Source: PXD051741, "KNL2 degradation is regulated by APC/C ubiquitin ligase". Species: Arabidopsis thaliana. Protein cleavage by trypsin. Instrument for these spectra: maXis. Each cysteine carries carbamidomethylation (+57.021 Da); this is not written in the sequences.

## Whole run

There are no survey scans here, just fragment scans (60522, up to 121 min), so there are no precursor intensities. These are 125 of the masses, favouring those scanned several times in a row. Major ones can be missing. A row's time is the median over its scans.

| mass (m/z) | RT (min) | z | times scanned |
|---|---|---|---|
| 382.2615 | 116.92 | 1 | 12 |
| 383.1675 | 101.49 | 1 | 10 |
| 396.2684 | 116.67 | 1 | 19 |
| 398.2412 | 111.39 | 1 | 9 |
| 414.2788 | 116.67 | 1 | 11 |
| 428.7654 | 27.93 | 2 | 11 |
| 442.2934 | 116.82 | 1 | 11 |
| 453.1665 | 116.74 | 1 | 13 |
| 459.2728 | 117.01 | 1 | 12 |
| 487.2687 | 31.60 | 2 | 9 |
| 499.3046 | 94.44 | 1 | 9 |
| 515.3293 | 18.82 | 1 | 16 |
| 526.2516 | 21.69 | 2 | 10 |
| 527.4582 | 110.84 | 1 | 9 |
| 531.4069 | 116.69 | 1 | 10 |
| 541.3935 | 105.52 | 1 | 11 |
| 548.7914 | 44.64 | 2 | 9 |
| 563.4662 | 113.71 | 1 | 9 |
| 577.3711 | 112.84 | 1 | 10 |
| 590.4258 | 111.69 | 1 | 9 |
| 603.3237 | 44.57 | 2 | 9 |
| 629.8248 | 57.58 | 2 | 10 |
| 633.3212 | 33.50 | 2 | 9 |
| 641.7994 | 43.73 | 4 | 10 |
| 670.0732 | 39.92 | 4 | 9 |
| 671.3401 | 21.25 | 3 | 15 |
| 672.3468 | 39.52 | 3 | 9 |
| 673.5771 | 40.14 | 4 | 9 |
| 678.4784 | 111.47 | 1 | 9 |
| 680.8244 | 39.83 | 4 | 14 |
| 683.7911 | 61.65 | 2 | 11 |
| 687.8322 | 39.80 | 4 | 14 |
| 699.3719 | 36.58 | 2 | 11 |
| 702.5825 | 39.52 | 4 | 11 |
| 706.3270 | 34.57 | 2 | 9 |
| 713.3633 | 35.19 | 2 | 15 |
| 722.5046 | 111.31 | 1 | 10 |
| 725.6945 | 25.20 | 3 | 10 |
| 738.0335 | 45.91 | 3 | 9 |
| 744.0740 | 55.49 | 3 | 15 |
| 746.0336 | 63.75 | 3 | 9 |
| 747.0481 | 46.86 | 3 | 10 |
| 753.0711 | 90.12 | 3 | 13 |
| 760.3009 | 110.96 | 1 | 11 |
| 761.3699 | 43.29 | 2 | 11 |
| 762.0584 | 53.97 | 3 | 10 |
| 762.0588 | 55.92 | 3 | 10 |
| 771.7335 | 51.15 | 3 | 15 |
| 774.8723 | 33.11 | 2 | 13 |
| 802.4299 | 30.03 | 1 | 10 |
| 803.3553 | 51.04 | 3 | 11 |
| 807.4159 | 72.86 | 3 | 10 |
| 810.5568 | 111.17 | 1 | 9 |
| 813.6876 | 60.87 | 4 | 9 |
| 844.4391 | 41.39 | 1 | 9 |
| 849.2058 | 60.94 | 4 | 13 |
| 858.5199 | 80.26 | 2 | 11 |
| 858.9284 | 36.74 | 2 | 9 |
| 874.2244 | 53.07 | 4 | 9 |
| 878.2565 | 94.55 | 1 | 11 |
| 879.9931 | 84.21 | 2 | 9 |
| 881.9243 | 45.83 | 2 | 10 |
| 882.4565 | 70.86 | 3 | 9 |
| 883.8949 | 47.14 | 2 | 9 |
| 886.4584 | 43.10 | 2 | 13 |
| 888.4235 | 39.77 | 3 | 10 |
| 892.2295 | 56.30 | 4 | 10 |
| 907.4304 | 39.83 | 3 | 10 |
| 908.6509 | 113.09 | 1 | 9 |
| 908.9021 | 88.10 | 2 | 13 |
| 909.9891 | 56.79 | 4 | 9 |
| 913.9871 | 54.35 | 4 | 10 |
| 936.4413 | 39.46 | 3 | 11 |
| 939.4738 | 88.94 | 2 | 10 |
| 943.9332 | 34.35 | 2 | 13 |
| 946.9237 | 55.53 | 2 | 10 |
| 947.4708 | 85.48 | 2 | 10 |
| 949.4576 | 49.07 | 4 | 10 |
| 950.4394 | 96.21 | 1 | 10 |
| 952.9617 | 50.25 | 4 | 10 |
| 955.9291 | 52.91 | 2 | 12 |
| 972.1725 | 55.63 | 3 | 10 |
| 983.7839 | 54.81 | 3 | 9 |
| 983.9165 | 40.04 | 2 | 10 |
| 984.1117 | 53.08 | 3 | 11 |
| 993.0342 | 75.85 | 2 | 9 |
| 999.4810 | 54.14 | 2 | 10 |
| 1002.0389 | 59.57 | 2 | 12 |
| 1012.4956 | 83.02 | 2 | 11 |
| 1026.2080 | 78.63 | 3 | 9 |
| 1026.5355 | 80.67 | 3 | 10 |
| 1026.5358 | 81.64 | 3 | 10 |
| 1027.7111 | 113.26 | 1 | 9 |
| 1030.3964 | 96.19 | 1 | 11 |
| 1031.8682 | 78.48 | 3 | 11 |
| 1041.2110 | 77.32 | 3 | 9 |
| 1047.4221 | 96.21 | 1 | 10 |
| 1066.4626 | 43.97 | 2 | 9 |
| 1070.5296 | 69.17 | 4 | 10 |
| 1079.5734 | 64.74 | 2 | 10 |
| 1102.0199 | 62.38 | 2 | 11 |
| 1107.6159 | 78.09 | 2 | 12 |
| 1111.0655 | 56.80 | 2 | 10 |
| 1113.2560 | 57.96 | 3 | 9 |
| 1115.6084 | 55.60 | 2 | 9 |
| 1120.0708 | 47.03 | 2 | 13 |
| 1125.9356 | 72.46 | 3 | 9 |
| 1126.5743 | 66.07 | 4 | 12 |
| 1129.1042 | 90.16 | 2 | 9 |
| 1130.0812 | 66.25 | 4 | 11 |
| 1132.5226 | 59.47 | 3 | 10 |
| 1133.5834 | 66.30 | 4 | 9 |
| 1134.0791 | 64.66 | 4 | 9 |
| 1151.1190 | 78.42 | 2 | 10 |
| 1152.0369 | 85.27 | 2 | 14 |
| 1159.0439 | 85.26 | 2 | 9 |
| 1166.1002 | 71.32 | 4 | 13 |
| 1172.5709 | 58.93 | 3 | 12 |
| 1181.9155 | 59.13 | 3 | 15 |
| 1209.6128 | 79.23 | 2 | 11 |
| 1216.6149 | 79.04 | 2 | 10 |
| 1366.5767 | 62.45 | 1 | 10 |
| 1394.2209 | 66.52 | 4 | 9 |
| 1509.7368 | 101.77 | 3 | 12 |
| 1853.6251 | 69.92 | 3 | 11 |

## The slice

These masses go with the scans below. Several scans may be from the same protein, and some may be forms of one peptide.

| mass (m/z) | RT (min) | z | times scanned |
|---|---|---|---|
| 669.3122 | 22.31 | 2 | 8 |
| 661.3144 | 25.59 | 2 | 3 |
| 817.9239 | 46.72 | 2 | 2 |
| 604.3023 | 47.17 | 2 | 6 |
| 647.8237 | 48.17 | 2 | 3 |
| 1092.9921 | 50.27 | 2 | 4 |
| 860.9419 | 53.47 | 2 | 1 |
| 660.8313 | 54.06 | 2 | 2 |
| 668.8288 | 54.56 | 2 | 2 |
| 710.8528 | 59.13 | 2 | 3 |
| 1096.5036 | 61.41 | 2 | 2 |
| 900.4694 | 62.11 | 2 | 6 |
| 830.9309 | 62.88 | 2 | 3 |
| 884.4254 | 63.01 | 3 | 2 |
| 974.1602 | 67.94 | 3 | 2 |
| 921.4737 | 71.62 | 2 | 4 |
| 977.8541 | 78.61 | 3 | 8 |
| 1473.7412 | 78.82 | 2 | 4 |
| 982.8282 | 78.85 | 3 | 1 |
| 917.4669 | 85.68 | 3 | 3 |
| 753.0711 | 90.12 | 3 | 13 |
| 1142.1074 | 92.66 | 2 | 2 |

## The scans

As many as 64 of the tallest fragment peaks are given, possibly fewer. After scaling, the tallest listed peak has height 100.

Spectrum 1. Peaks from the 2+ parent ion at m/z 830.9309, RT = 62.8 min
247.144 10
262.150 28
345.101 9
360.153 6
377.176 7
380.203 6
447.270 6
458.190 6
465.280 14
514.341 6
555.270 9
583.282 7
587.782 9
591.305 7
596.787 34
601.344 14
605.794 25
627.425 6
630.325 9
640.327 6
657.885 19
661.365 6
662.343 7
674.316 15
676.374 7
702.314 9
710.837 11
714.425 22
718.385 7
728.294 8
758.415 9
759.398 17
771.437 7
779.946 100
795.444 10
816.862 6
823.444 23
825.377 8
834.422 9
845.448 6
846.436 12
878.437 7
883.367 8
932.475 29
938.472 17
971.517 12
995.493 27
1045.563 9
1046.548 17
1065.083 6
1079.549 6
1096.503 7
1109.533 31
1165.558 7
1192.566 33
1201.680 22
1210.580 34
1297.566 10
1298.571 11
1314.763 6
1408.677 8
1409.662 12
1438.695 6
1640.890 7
Top candidate: (+26.02)-ILAEEFGWDKDLAK, very weak
Protein: Elongation factor 2 (LOS1, Q9ASR1), if the peptide is right
Annotation: [(932.48, "y8"), (1079.55, "y9"), (1408.68, "y12")]

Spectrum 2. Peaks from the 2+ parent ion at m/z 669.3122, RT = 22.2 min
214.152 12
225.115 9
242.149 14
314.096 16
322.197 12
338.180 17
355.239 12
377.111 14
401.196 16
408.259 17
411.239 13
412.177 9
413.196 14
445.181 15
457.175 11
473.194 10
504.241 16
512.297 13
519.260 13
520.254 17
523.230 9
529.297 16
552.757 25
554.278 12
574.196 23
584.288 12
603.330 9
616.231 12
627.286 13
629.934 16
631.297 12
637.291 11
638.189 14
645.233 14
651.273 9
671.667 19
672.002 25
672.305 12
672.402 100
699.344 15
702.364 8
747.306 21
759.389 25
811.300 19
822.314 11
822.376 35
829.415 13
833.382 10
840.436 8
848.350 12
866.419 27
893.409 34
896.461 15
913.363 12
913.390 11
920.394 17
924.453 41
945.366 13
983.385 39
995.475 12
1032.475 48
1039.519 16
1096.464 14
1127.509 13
Top candidate: QIIATCM(+15.99)NDQK, strong
Protein: Elongation factor 2 (LOS1, Q9ASR1)
Annotation: [(504.24, "y4"), (651.27, "y5"), (811.30, "y6"), (983.39, "y8"), (1096.46, "y9"), (242.15, "b2"), (355.24, "b3"), (747.31, "y6-CH4SO"), (848.35, "y7-CH4SO"), (1032.48, "y9-CH4SO"), (408.26, "b4-H2O"), (1127.51, "b10-CH4SO"), (214.15, "a2")]

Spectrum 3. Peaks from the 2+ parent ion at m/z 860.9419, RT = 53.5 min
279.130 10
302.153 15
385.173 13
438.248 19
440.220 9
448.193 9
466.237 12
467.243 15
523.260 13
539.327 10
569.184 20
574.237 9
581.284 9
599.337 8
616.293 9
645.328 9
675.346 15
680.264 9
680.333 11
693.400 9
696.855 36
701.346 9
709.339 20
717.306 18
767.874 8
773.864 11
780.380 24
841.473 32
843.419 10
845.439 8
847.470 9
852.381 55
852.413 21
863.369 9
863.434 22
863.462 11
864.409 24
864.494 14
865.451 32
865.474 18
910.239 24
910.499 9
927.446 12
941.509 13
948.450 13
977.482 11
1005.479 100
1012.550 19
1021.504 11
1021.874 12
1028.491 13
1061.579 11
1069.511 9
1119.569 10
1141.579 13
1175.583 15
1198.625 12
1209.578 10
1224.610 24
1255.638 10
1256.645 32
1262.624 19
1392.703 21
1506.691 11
Top candidate: SAGLHGWAFTLTNFAK, very strong
Protein: Elongation factor 2 (LOS1, Q9ASR1)
Annotation: [(693.40, "y6"), (941.51, "y8"), (1012.55, "y9"), (1198.63, "y10"), (1255.64, "y11"), (1392.70, "y12"), (696.86, "y12²⁺"), (466.24, "b5"), (523.26, "b6"), (709.34, "b7"), (780.38, "b8"), (927.45, "b9"), (1028.49, "b10"), (1141.58, "b11"), (1224.61, "b12-H2O"), (438.25, "a5")]

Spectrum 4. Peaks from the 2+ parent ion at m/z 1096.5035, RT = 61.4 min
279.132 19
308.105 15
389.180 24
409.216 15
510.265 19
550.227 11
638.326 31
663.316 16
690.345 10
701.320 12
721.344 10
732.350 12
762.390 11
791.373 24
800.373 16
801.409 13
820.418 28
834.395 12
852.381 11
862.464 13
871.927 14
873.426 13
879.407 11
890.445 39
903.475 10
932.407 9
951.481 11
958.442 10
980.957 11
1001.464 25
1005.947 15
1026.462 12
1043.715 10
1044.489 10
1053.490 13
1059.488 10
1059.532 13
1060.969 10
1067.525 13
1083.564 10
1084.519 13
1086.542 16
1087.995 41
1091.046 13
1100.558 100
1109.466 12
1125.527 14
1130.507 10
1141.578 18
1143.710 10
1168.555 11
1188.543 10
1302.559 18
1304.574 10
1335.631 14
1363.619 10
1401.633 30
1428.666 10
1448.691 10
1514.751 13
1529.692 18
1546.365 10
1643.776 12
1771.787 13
Top candidate: CFLELQVDGEEAYQTFSR, very strong
Protein: Elongation factor 2 (LOS1, Q9ASR1)
Annotation: [(409.22, "y3"), (510.27, "y4"), (638.33, "y5"), (1001.46, "y8"), (1130.51, "y9"), (1302.56, "y11"), (1401.63, "y12"), (701.32, "y12²⁺"), (1529.69, "y13"), (1771.79, "y15"), (308.11, "b2"), (550.23, "b4"), (663.32, "b5"), (791.37, "b6"), (890.45, "b7"), (873.43, "b7-NH3"), (1044.49, "b9-H2O"), (1088.00, "prec-NH3²⁺")]

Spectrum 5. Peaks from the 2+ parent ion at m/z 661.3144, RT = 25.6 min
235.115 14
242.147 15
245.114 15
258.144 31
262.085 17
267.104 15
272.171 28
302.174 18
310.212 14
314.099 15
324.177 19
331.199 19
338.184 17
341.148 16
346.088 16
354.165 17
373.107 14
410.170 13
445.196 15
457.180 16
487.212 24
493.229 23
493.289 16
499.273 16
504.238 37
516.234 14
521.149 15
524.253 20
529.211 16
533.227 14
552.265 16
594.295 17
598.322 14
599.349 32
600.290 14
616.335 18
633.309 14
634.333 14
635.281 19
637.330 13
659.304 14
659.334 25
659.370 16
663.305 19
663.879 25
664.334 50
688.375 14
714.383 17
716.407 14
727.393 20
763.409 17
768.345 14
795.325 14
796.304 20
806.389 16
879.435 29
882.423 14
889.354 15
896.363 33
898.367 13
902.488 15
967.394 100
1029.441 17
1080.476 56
Compared with scan 2, this peptide measures about 16.00 Da lighter. The peaks in common include scan 2's b2 and y4. Shifted by that mass: scan 2's y5 to 635.28, y8 to 967.39, y9 to 1080.48.
Top candidate: QIIATCMNDQK, very strong
Protein: Elongation factor 2 (LOS1, Q9ASR1)
Annotation: [(504.24, "y4"), (635.28, "y5"), (896.36, "y7"), (967.39, "y8"), (1080.48, "y9"), (242.15, "b2"), (258.14, "y2-NH3"), (487.21, "y4-NH3"), (1029.44, "b9-H2O"), (521.15, "internal-CMND")]

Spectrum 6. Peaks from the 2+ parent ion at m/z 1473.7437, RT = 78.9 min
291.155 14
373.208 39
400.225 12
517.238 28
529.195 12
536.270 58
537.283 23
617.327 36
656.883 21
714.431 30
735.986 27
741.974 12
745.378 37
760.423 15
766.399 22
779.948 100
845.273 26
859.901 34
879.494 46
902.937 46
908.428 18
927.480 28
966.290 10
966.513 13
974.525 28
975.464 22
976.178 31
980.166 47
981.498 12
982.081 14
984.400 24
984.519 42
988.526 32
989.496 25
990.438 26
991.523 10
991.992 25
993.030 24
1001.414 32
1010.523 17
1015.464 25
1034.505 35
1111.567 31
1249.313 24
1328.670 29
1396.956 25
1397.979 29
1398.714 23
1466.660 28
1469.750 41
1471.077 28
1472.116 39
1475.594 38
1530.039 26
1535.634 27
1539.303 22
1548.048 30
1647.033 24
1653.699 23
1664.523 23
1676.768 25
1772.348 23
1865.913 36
Top candidate: (+26.02)-VIENANVIMATYEDPLLGDVQVYPEK, very weak
Protein: Elongation factor 2 (LOS1, Q9ASR1), if the peptide is right
Annotation: [(373.21, "y3"), (536.27, "y4"), (1034.51, "y9"), (1865.91, "y16"), (766.40, "b7"), (879.49, "b8"), (1010.52, "b9"), (617.33, "y5-H2O"), (745.38, "y6-H2O"), (1328.67, "b12-NH3")]

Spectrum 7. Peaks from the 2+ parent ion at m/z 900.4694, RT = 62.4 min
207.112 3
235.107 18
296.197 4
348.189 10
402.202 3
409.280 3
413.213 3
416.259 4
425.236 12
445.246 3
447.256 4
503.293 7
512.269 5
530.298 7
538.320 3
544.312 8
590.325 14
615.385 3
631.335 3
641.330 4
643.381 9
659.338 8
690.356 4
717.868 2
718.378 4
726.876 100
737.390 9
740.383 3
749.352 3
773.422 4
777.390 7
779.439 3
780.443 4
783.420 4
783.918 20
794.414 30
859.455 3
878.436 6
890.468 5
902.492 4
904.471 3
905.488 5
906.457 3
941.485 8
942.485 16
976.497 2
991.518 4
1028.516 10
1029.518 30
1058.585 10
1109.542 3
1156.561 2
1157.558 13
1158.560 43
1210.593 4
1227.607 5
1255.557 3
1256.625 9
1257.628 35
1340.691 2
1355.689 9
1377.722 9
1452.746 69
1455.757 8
Top candidate: AYLPVVESFGFSSQLR, very strong
Protein: Elongation factor 2 (LOS1, Q9ASR1)
Annotation: [(416.26, "y3"), (503.29, "y4"), (590.33, "y5"), (737.39, "y6"), (794.41, "y7"), (941.49, "y8"), (1028.52, "y9"), (1157.56, "y10"), (1256.63, "y11"), (1355.69, "y12"), (1452.75, "y13"), (726.88, "y13²⁺"), (783.42, "y14²⁺"), (235.11, "b2"), (348.19, "b3"), (445.25, "b4"), (544.31, "b5"), (643.38, "b6"), (859.46, "b8"), (777.39, "y7-NH3"), (717.87, "y13-H2O²⁺"), (207.11, "a2"), (615.39, "a6"), (296.20, "internal-PVV"), (409.28, "internal-LPVV"), (425.24, "internal-PVVE"), (512.27, "internal-PVVES"), (659.34, "internal-PVVESF")]

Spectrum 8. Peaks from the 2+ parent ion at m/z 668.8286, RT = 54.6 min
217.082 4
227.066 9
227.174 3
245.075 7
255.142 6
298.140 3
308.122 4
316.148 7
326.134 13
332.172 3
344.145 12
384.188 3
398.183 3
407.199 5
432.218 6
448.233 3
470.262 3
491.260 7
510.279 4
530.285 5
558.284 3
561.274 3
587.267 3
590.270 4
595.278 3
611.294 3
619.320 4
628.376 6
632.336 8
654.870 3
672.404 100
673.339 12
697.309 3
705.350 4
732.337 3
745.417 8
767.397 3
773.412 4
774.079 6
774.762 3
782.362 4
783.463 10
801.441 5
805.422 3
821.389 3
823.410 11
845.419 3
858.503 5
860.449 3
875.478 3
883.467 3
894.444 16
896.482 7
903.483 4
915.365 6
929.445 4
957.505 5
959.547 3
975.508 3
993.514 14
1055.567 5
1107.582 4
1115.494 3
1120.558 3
Top candidate: (+42.01)-DSVVAGFQWASK, strong
Protein: Elongation factor 2 (LOS1, Q9ASR1)
Annotation: [(491.26, "y4"), (619.32, "y5"), (823.41, "y7"), (894.44, "y8"), (993.51, "y9"), (245.08, "b2"), (344.15, "b3"), (975.51, "y9-H2O"), (227.07, "b2-H2O"), (326.13, "b3-H2O"), (217.08, "a2"), (316.15, "a3")]

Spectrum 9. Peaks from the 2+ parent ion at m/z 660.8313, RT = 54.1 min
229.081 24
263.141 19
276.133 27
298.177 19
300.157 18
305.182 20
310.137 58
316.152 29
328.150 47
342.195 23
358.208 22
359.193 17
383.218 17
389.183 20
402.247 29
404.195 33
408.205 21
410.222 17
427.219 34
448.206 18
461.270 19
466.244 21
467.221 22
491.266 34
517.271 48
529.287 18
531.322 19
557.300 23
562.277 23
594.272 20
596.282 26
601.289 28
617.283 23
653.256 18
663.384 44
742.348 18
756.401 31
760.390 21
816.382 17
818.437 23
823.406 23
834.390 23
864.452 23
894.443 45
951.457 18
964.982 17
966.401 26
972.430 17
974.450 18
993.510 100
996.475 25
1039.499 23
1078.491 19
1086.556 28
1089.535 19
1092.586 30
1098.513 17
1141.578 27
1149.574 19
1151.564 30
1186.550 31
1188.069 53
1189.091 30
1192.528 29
Against scan 8, this peptide measures about 15.99 Da lighter. Shared peaks include that scan's y4, y7, y8 and y9. Shifted by that mass: scan 8's b2 to 229.08, b3 to 328.15.
Top candidate: (+26.02)-DSVVAGFQWASK, strong
Protein: Elongation factor 2 (LOS1, Q9ASR1)
Annotation: [(305.18, "y3"), (491.27, "y4"), (823.41, "y7"), (894.44, "y8"), (993.51, "y9"), (1092.59, "y10"), (229.08, "b2"), (328.15, "b3"), (427.22, "b4"), (310.14, "b3-H2O"), (300.16, "a3"), (276.13, "internal-AGF"), (404.20, "internal-AGFQ")]

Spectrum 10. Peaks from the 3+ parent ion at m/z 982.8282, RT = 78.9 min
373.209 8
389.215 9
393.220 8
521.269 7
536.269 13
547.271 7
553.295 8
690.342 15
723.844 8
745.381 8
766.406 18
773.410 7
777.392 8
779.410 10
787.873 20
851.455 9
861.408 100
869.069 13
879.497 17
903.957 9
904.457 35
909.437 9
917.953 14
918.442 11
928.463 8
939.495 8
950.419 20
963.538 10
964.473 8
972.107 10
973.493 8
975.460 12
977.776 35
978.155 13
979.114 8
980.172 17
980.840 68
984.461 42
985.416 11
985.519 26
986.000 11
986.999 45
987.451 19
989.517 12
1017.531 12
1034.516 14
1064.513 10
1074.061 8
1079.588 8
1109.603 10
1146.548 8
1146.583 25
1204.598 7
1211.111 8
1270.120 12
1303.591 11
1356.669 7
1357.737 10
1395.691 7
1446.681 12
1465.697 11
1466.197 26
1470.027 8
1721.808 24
Top candidate: (+26.02)-VIENANVIMATYEDPLLGDVQVYPEK, very weak
Protein: Elongation factor 2 (LOS1, Q9ASR1), if the peptide is right
Annotation: [(373.21, "y3"), (536.27, "y4"), (1034.52, "y9"), (1357.74, "y12"), (553.30, "b5"), (766.41, "b7"), (879.50, "b8"), (745.38, "y6-H2O")]

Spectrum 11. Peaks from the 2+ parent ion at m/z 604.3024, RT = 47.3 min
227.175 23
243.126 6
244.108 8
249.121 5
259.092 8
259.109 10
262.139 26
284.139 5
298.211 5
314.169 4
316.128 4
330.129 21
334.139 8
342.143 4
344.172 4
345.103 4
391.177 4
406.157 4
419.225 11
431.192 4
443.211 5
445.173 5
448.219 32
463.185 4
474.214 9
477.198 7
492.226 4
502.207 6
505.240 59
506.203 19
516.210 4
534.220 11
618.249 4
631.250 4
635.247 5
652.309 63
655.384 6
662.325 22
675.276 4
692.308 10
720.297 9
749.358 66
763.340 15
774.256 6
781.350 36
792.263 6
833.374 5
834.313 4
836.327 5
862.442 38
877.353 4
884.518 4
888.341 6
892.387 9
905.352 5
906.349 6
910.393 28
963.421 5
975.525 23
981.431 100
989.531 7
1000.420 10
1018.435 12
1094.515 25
Top candidate: ILAEEFGWDK, very strong
Protein: Elongation factor 2 (LOS1, Q9ASR1)
Annotation: [(262.14, "y2"), (448.22, "y3"), (505.24, "y4"), (652.31, "y5"), (781.35, "y6"), (391.18, "y6²⁺"), (910.39, "y7"), (981.43, "y8"), (1094.52, "y9"), (227.18, "b2"), (298.21, "b3"), (431.19, "y3-NH3"), (763.34, "y6-H2O"), (892.39, "y7-H2O"), (963.42, "y8-H2O"), (244.11, "internal-GW"), (259.09, "internal-EE"), (314.17, "internal-LAE"), (316.13, "internal-EFG-H2O"), (330.13, "internal-AEE"), (334.14, "internal-EFG"), (406.16, "internal-EEF"), (443.21, "internal-LAEE"), (463.19, "internal-EEFG"), (477.20, "internal-AEEF"), (506.20, "internal-FGWD")]

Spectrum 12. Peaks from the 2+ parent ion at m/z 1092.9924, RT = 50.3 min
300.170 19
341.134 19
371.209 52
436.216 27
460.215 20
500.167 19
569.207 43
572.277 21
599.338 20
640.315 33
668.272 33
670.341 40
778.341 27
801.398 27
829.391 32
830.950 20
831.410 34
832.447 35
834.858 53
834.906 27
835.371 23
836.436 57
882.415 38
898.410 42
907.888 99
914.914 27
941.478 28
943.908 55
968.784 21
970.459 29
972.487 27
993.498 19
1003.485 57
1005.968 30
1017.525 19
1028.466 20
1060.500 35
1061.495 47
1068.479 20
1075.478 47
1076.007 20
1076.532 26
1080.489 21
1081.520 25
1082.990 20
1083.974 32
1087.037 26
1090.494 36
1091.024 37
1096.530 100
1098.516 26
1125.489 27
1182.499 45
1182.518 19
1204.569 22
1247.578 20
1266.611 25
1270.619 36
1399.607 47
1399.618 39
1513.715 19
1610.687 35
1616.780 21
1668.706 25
Top candidate: IWAFGPETTGPNM(+15.99)VVDM(+15.99)CK, strong
Protein: Elongation factor 2 (LOS1, Q9ASR1)
Annotation: [(569.21, "y4"), (668.27, "y5"), (1125.49, "y9"), (1182.50, "y10"), (1610.69, "y14"), (907.89, "y16²⁺"), (300.17, "b2"), (371.21, "b3"), (801.40, "b7"), (1003.49, "b9"), (1060.50, "b10"), (1616.78, "b15"), (1083.97, "prec-H2O²⁺")]
Probable second peptide in the scan: ELGDVGVIADANESFTQSSSR/2 at m/z 1091.52, with y4 436.22, b7 670.34, y9 1028.47, y13 1399.61

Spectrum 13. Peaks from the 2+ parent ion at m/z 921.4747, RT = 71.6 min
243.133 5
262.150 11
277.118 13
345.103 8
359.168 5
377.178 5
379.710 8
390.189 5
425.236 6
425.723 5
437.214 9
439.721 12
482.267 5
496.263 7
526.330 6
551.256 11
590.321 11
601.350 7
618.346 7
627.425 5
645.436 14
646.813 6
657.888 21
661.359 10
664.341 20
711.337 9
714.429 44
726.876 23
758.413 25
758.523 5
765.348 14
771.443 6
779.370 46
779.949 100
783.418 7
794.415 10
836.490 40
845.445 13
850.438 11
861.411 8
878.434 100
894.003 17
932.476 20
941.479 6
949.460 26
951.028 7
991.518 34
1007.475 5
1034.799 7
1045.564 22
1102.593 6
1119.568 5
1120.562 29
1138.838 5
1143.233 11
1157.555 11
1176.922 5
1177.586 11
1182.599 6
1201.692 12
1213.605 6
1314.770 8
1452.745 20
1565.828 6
Top candidate: (+42.01)-AYLPVVESFGFSSQLR, very weak
Protein: Elongation factor 2 (LOS1, Q9ASR1), if the peptide is right
Annotation: [(590.32, "y5"), (794.42, "y7"), (941.48, "y8"), (1157.56, "y10"), (1452.75, "y13"), (726.88, "y13²⁺"), (1565.83, "y14"), (783.42, "y14²⁺"), (277.12, "b2")]

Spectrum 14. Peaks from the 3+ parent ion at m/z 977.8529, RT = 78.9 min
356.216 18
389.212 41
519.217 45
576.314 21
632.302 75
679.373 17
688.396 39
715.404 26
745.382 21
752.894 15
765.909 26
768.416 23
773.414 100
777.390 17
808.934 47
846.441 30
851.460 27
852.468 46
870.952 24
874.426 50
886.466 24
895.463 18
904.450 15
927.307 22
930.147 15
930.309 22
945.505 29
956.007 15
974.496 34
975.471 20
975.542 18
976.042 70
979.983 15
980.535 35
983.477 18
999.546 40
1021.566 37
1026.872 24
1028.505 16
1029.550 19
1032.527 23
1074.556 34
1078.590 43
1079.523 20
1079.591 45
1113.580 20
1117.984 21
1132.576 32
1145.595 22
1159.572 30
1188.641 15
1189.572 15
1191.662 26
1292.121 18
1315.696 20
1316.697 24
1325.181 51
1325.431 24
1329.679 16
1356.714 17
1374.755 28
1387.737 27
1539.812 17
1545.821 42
Top candidate: LLEPVYMVEIQAPEGALGGIYSVLNQK, very strong
Protein: Elongation factor 2 (LOS1, Q9ASR1)
Annotation: [(389.21, "y3"), (688.40, "y6"), (851.46, "y7"), (1021.57, "y9"), (1078.59, "y10"), (1191.66, "y11"), (1545.82, "y15"), (773.41, "y15²⁺"), (808.93, "y16²⁺"), (356.22, "b3"), (715.40, "b6"), (846.44, "b7"), (945.51, "b8"), (1074.56, "b9"), (1315.70, "b11"), (1079.59, "y10 M+1"), (1316.70, "b11 M+1")]
Probable second peptide in the scan: AYIPVDQVINGEEVDQWVEILDNDR/3 at m/z 977.14, with y4 519.22, y5 632.30, y6 745.38, y7 874.43, b8 886.47, b9 999.55, y9 1159.57

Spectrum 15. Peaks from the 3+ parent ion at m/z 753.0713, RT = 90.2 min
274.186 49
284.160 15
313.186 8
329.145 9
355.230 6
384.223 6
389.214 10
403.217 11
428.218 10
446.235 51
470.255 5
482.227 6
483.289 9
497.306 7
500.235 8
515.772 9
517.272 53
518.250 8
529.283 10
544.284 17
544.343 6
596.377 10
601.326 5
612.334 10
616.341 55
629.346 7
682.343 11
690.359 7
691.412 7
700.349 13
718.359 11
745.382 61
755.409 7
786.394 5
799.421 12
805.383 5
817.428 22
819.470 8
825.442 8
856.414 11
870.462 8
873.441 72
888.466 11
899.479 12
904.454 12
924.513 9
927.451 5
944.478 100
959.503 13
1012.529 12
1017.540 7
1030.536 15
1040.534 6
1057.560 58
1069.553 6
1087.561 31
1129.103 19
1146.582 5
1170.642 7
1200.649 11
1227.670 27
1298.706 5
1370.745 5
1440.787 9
Top candidate: STLTDSLVAAAGIIAQEVAGDVR, very strong
Protein: Elongation factor 2 (LOS1, Q9ASR1)
Annotation: [(274.19, "y2"), (389.21, "y3"), (446.24, "y4"), (517.27, "y5"), (616.34, "y6"), (745.38, "y7"), (873.44, "y8"), (944.48, "y9"), (1057.56, "y10"), (529.28, "y10²⁺"), (1170.64, "y11"), (1227.67, "y12"), (1298.71, "y13"), (1440.79, "y15"), (403.22, "b4"), (518.25, "b5"), (718.36, "b7"), (817.43, "b8"), (888.47, "b9"), (959.50, "b10"), (1030.54, "b11"), (1087.56, "b12"), (1200.65, "b13"), (856.41, "y8-NH3"), (927.45, "y9-NH3"), (1040.53, "y10-NH3"), (284.16, "b3-H2O"), (500.24, "b5-H2O"), (700.35, "b7-H2O"), (799.42, "b8-H2O"), (870.46, "b9-H2O"), (1012.53, "b11-H2O"), (1069.55, "b12-H2O"), (1129.10, "prec²⁺"), (313.19, "internal-IAQ"), (329.15, "internal-AQE"), (355.23, "internal-LVAA")]

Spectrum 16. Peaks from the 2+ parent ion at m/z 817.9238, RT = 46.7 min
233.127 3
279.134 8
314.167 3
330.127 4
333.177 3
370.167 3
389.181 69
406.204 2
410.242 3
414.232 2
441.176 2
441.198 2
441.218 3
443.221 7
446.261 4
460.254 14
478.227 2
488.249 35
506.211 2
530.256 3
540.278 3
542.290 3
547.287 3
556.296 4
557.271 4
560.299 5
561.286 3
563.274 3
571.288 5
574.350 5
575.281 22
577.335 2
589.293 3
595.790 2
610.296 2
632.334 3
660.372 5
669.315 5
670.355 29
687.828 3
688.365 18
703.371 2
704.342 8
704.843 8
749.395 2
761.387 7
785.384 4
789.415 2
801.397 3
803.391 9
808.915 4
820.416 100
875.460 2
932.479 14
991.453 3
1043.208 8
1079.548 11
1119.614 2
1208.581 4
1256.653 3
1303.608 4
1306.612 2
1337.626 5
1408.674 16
Compared with scan 11, this peptide measures about 427.24 Da heavier. Moved by the same mass: scan 11's y3 to 875.46 (y7 here), y4 to 932.48 (y8 here), y5 to 1079.55 (y9 here), y6 to 1208.58 (y10 here), y7 to 1337.63 (y11 here).
Top candidate: ILAEEFGWDKDLAK, very strong
Protein: Elongation factor 2 (LOS1, Q9ASR1)
Annotation: [(446.26, "y4"), (574.35, "y5"), (875.46, "y7"), (932.48, "y8"), (1079.55, "y9"), (540.28, "y9²⁺"), (1208.58, "y10"), (1337.63, "y11"), (669.32, "y11²⁺"), (1408.67, "y12"), (704.84, "y12²⁺"), (761.39, "y13²⁺"), (556.30, "b5"), (703.37, "b6"), (595.79, "y10-H2O²⁺"), (808.92, "prec-H2O²⁺")]

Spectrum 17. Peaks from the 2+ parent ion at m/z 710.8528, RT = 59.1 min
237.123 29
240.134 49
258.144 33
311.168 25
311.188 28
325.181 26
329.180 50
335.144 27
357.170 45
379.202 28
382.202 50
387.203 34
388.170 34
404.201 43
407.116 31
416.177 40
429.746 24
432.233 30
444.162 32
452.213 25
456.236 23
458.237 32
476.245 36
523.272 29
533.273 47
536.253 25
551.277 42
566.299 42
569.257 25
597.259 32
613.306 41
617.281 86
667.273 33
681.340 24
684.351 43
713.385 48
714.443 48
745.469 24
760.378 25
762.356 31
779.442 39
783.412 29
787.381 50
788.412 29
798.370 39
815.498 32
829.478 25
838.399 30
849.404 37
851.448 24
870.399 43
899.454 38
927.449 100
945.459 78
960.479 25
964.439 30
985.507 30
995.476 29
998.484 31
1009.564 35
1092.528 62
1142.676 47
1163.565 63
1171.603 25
Top candidate: GTVAFSAGLHGWAF, strong
Protein: Elongation factor 2 (LOS1, Q9ASR1)
Annotation: [(237.12, "y2"), (617.28, "y5"), (787.38, "y7"), (945.46, "y9"), (1092.53, "y10"), (1163.57, "y11"), (258.14, "b3"), (329.18, "b4"), (476.25, "b5"), (927.45, "y9-H2O"), (240.13, "b3-H2O"), (311.17, "b4-H2O"), (458.24, "b5-H2O")]

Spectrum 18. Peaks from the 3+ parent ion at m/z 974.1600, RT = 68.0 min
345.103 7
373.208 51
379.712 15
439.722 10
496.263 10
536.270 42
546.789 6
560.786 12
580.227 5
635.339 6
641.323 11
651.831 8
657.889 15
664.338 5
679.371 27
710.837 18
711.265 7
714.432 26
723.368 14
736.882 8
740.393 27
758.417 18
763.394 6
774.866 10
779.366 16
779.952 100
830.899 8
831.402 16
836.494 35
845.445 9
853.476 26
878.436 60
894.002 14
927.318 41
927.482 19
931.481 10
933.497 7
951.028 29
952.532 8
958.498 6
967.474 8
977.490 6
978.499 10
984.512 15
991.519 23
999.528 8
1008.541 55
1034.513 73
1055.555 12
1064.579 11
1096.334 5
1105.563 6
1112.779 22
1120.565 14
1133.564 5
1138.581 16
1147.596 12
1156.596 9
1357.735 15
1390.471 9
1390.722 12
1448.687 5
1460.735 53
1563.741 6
Top candidate: VIENANVIMATYEDPLLGDVQVYPEK, very strong
Protein: Elongation factor 2 (LOS1, Q9ASR1)
Annotation: [(373.21, "y3"), (536.27, "y4"), (635.34, "y5"), (763.39, "y6"), (977.49, "y8"), (1034.51, "y9"), (1147.60, "y10"), (1357.74, "y12"), (679.37, "y12²⁺"), (736.88, "y13²⁺"), (641.32, "b6"), (740.39, "b7"), (853.48, "b8"), (984.51, "b9"), (1055.56, "b10"), (1156.60, "b11"), (1563.74, "b14"), (845.45, "y7-NH3"), (723.37, "b7-NH3"), (1138.58, "b11-H2O"), (1460.74, "prec²⁺")]

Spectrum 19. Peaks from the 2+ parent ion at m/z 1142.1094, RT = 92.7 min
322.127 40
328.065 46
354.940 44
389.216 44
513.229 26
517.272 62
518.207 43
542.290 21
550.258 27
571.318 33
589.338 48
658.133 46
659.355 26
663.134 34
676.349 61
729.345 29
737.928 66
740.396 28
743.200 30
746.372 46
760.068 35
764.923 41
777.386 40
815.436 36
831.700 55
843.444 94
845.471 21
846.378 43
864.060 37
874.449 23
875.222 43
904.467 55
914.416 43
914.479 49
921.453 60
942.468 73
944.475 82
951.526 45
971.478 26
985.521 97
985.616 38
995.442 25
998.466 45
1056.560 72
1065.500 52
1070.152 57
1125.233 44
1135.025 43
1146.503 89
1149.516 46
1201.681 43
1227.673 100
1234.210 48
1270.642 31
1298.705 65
Top candidate: (+26.02)-STLTDSLVAAAGIIAQEVAGDVR, very weak
Protein: Elongation factor 2 (LOS1, Q9ASR1), if the peptide is right
Annotation: [(389.22, "y3"), (517.27, "y5"), (944.48, "y9"), (1227.67, "y12"), (1298.71, "y13"), (843.44, "b8"), (914.48, "b9"), (985.52, "b10"), (1056.56, "b11")]

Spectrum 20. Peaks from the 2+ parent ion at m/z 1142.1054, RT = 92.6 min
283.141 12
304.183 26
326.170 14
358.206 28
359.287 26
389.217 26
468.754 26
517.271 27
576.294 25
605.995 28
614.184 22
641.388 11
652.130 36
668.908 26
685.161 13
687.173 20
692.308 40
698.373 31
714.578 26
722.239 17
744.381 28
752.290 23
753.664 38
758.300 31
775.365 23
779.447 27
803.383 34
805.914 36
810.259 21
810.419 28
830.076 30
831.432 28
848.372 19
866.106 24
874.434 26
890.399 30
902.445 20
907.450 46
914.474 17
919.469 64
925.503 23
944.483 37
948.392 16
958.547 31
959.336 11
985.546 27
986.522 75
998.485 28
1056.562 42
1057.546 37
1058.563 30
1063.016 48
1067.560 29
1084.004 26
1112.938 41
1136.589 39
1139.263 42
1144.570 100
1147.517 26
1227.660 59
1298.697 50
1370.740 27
Top candidate: unidentified

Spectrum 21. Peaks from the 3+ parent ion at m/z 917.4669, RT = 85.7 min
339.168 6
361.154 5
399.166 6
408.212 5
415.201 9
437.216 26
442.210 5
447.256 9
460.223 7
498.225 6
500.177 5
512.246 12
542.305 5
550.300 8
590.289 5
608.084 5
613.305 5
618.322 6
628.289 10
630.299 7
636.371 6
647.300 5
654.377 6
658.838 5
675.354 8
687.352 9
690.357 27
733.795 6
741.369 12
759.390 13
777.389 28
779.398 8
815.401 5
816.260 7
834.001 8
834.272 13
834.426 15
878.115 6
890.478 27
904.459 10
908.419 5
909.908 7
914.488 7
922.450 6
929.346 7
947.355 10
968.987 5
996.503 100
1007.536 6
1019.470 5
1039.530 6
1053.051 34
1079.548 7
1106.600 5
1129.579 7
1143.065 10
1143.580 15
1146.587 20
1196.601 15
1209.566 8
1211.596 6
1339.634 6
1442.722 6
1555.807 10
Top candidate: VMQTWLPASTALLEMMIFHLPSPH, strong
Protein: Elongation factor 2 (LOS1, Q9ASR1)
Annotation: [(437.22, "y4"), (550.30, "y5"), (687.35, "y6"), (834.43, "y7"), (996.50, "y18²⁺"), (1053.05, "y19²⁺"), (1196.60, "y21²⁺"), (460.22, "b4"), (759.39, "b6"), (442.21, "b4-H2O"), (628.29, "b5-H2O"), (741.37, "b6-H2O"), (361.15, "internal-MQT")]

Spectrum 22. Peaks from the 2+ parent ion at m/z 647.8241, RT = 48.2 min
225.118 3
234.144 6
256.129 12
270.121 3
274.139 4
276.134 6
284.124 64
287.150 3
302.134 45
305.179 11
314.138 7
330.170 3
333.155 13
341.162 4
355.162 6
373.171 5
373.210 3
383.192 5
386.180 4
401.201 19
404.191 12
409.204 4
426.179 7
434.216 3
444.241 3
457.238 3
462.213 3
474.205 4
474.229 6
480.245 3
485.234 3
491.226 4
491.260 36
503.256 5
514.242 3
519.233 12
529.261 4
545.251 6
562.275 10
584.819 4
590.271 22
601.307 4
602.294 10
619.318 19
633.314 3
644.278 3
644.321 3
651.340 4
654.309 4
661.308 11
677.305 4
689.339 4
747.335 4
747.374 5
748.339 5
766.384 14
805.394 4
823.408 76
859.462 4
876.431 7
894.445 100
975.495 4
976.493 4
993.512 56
Against scan 9, this peptide measures about 26.01 Da lighter. Recurring here: that scan's y3, y4, y7, y8 and y9. Moved by the same mass: that scan's b3 to 302.13, b4 to 401.20.
Top candidate: DSVVAGFQWASK, very strong
Protein: Elongation factor 2 (LOS1, Q9ASR1)
Annotation: [(234.14, "y2"), (305.18, "y3"), (491.26, "y4"), (619.32, "y5"), (766.38, "y6"), (823.41, "y7"), (894.45, "y8"), (993.51, "y9"), (302.13, "b3"), (401.20, "b4"), (529.26, "b6"), (474.23, "y4-NH3"), (601.31, "y5-H2O"), (602.29, "y5-NH3"), (805.39, "y7-H2O"), (876.43, "y8-H2O"), (975.50, "y9-H2O"), (976.49, "y9-NH3"), (284.12, "b3-H2O"), (383.19, "b4-H2O"), (274.14, "a3"), (373.21, "a4"), (276.13, "internal-FQ"), (333.16, "internal-GFQ"), (386.18, "internal-QWA"), (404.19, "internal-AGFQ"), (462.21, "internal-FQW"), (519.23, "internal-GFQW")]

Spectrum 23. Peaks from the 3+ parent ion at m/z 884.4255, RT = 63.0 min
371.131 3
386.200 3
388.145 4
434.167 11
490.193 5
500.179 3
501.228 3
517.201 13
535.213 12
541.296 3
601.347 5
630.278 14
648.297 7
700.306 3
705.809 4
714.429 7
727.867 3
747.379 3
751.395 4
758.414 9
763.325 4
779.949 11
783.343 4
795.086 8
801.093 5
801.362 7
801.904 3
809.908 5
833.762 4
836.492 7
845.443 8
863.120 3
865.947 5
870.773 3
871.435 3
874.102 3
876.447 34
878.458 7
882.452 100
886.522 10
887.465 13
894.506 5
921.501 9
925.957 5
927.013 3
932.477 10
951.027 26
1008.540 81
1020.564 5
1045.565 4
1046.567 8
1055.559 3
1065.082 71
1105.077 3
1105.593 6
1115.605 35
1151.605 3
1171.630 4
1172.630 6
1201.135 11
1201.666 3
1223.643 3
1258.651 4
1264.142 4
Top candidate: QETVEDVPCGNTVAMVGLDQFITK, weak
Protein: Elongation factor 2 (LOS1, Q9ASR1), if the peptide is right
Annotation: [(751.40, "y6"), (921.50, "y8"), (1020.56, "y9"), (1151.61, "y10"), (925.96, "y17²⁺"), (801.36, "b7"), (783.34, "b7-H2O")]

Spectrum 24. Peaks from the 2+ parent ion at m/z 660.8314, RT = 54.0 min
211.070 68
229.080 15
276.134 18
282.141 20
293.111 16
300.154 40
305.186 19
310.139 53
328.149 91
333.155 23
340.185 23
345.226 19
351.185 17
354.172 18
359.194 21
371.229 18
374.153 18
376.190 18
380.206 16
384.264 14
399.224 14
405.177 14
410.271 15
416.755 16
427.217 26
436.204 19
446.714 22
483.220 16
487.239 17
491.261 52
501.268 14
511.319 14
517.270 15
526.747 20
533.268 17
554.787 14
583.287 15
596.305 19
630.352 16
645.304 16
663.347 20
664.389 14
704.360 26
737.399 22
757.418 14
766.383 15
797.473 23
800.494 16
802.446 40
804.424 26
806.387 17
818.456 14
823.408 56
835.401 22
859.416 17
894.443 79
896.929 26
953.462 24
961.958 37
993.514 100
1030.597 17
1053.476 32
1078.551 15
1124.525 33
Same precursor as scan 9 and at about the same time. Shared peaks include that scan's b2, b3, b4, y4, y7, y8 and y9.
Top candidate: (+26.02)-DSVVAGFQWASK, strong
Protein: Elongation factor 2 (LOS1, Q9ASR1)
Annotation: [(491.26, "y4"), (766.38, "y6"), (823.41, "y7"), (894.44, "y8"), (993.51, "y9"), (229.08, "b2"), (328.15, "b3"), (427.22, "b4"), (806.39, "y7-NH3"), (211.07, "b2-H2O"), (310.14, "b3-H2O"), (300.15, "a3"), (399.22, "a4"), (276.13, "internal-AGF"), (333.16, "internal-GFQ")]

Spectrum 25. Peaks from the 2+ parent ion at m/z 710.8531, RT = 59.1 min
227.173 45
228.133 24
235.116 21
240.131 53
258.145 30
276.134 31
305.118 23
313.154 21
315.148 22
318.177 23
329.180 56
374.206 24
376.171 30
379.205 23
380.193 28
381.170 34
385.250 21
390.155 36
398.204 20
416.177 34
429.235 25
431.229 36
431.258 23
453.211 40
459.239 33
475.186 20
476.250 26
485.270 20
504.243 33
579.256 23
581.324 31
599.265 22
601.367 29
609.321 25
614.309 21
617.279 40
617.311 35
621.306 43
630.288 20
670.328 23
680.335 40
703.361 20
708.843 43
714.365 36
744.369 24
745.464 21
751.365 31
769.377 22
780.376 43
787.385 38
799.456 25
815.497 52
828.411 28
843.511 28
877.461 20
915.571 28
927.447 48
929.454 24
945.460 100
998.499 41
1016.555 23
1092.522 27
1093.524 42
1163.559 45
The same precursor as scan 17 and at about the same time. Recurring here: scan 17's b3, b4, b5, y5, y7, y9, y10 and y11.
Top candidate: GTVAFSAGLHGWAF, strong
Protein: Elongation factor 2 (LOS1, Q9ASR1)
Annotation: [(617.28, "y5"), (787.39, "y7"), (945.46, "y9"), (1092.52, "y10"), (1163.56, "y11"), (258.15, "b3"), (329.18, "b4"), (476.25, "b5"), (998.50, "b11"), (927.45, "y9-H2O"), (240.13, "b3-H2O"), (379.21, "internal-AGLH")]

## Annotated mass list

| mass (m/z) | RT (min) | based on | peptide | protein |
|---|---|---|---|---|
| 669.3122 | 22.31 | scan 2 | QIIATCM(+15.99)NDQK | LOS1 |
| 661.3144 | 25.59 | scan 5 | QIIATCMNDQK | LOS1 |
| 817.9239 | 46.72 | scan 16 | ILAEEFGWDKDLAK | LOS1 |
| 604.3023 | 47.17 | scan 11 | ILAEEFGWDK | LOS1 |
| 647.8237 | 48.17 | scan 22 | DSVVAGFQWASK | LOS1 |
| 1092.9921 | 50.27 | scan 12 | IWAFGPETTGPNM(+15.99)VVDM(+15.99)CK | LOS1 |
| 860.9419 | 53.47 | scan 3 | SAGLHGWAFTLTNFAK | LOS1 |
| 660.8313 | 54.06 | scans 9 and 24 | (+26.02)-DSVVAGFQWASK | LOS1 |
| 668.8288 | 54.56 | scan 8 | (+42.01)-DSVVAGFQWASK | LOS1 |
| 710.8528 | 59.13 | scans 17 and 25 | GTVAFSAGLHGWAF | LOS1 |
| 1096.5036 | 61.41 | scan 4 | CFLELQVDGEEAYQTFSR | LOS1 |
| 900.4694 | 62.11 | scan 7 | AYLPVVESFGFSSQLR | LOS1 |
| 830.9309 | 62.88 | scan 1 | (+26.02)-ILAEEFGWDKDLAK (only a guess) | LOS1, if the peptide is right |
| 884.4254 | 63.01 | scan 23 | QETVEDVPCGNTVAMVGLDQFITK (uncertain) | LOS1, if the peptide is right |
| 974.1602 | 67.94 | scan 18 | VIENANVIMATYEDPLLGDVQVYPEK | LOS1 |
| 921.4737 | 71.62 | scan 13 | (+42.01)-AYLPVVESFGFSSQLR (only a guess) | LOS1, if the peptide is right |
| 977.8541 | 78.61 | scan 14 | LLEPVYMVEIQAPEGALGGIYSVLNQK | LOS1 |
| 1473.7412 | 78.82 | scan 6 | (+26.02)-VIENANVIMATYEDPLLGDVQVYPEK (only a guess) | LOS1, if the peptide is right |
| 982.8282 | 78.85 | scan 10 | (+26.02)-VIENANVIMATYEDPLLGDVQVYPEK (only a guess) | LOS1, if the peptide is right |
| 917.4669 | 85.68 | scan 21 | VMQTWLPASTALLEMMIFHLPSPH | LOS1 |
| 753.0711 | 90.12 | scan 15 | STLTDSLVAAAGIIAQEVAGDVR | LOS1 |
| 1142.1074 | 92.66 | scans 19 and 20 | (+26.02)-STLTDSLVAAAGIIAQEVAGDVR (only a guess) | LOS1, if the peptide is right |

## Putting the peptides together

- Scans 2, 3, 4, 5, 7, 8, 9, 11, 12, 14, 15, 16, 17, 18, 21, 22, 24 and 25: 13 peptides of Elongation factor 2 (LOS1, Q9ASR1). These scans cover residues 33-55, 163-227, 281-291, 321-344, 619-632, 634-652, 662-673, 725-751 and 771-786 of its 843 residues. Scans 1, 6, 10, 13, 19 and 23 may belong here too.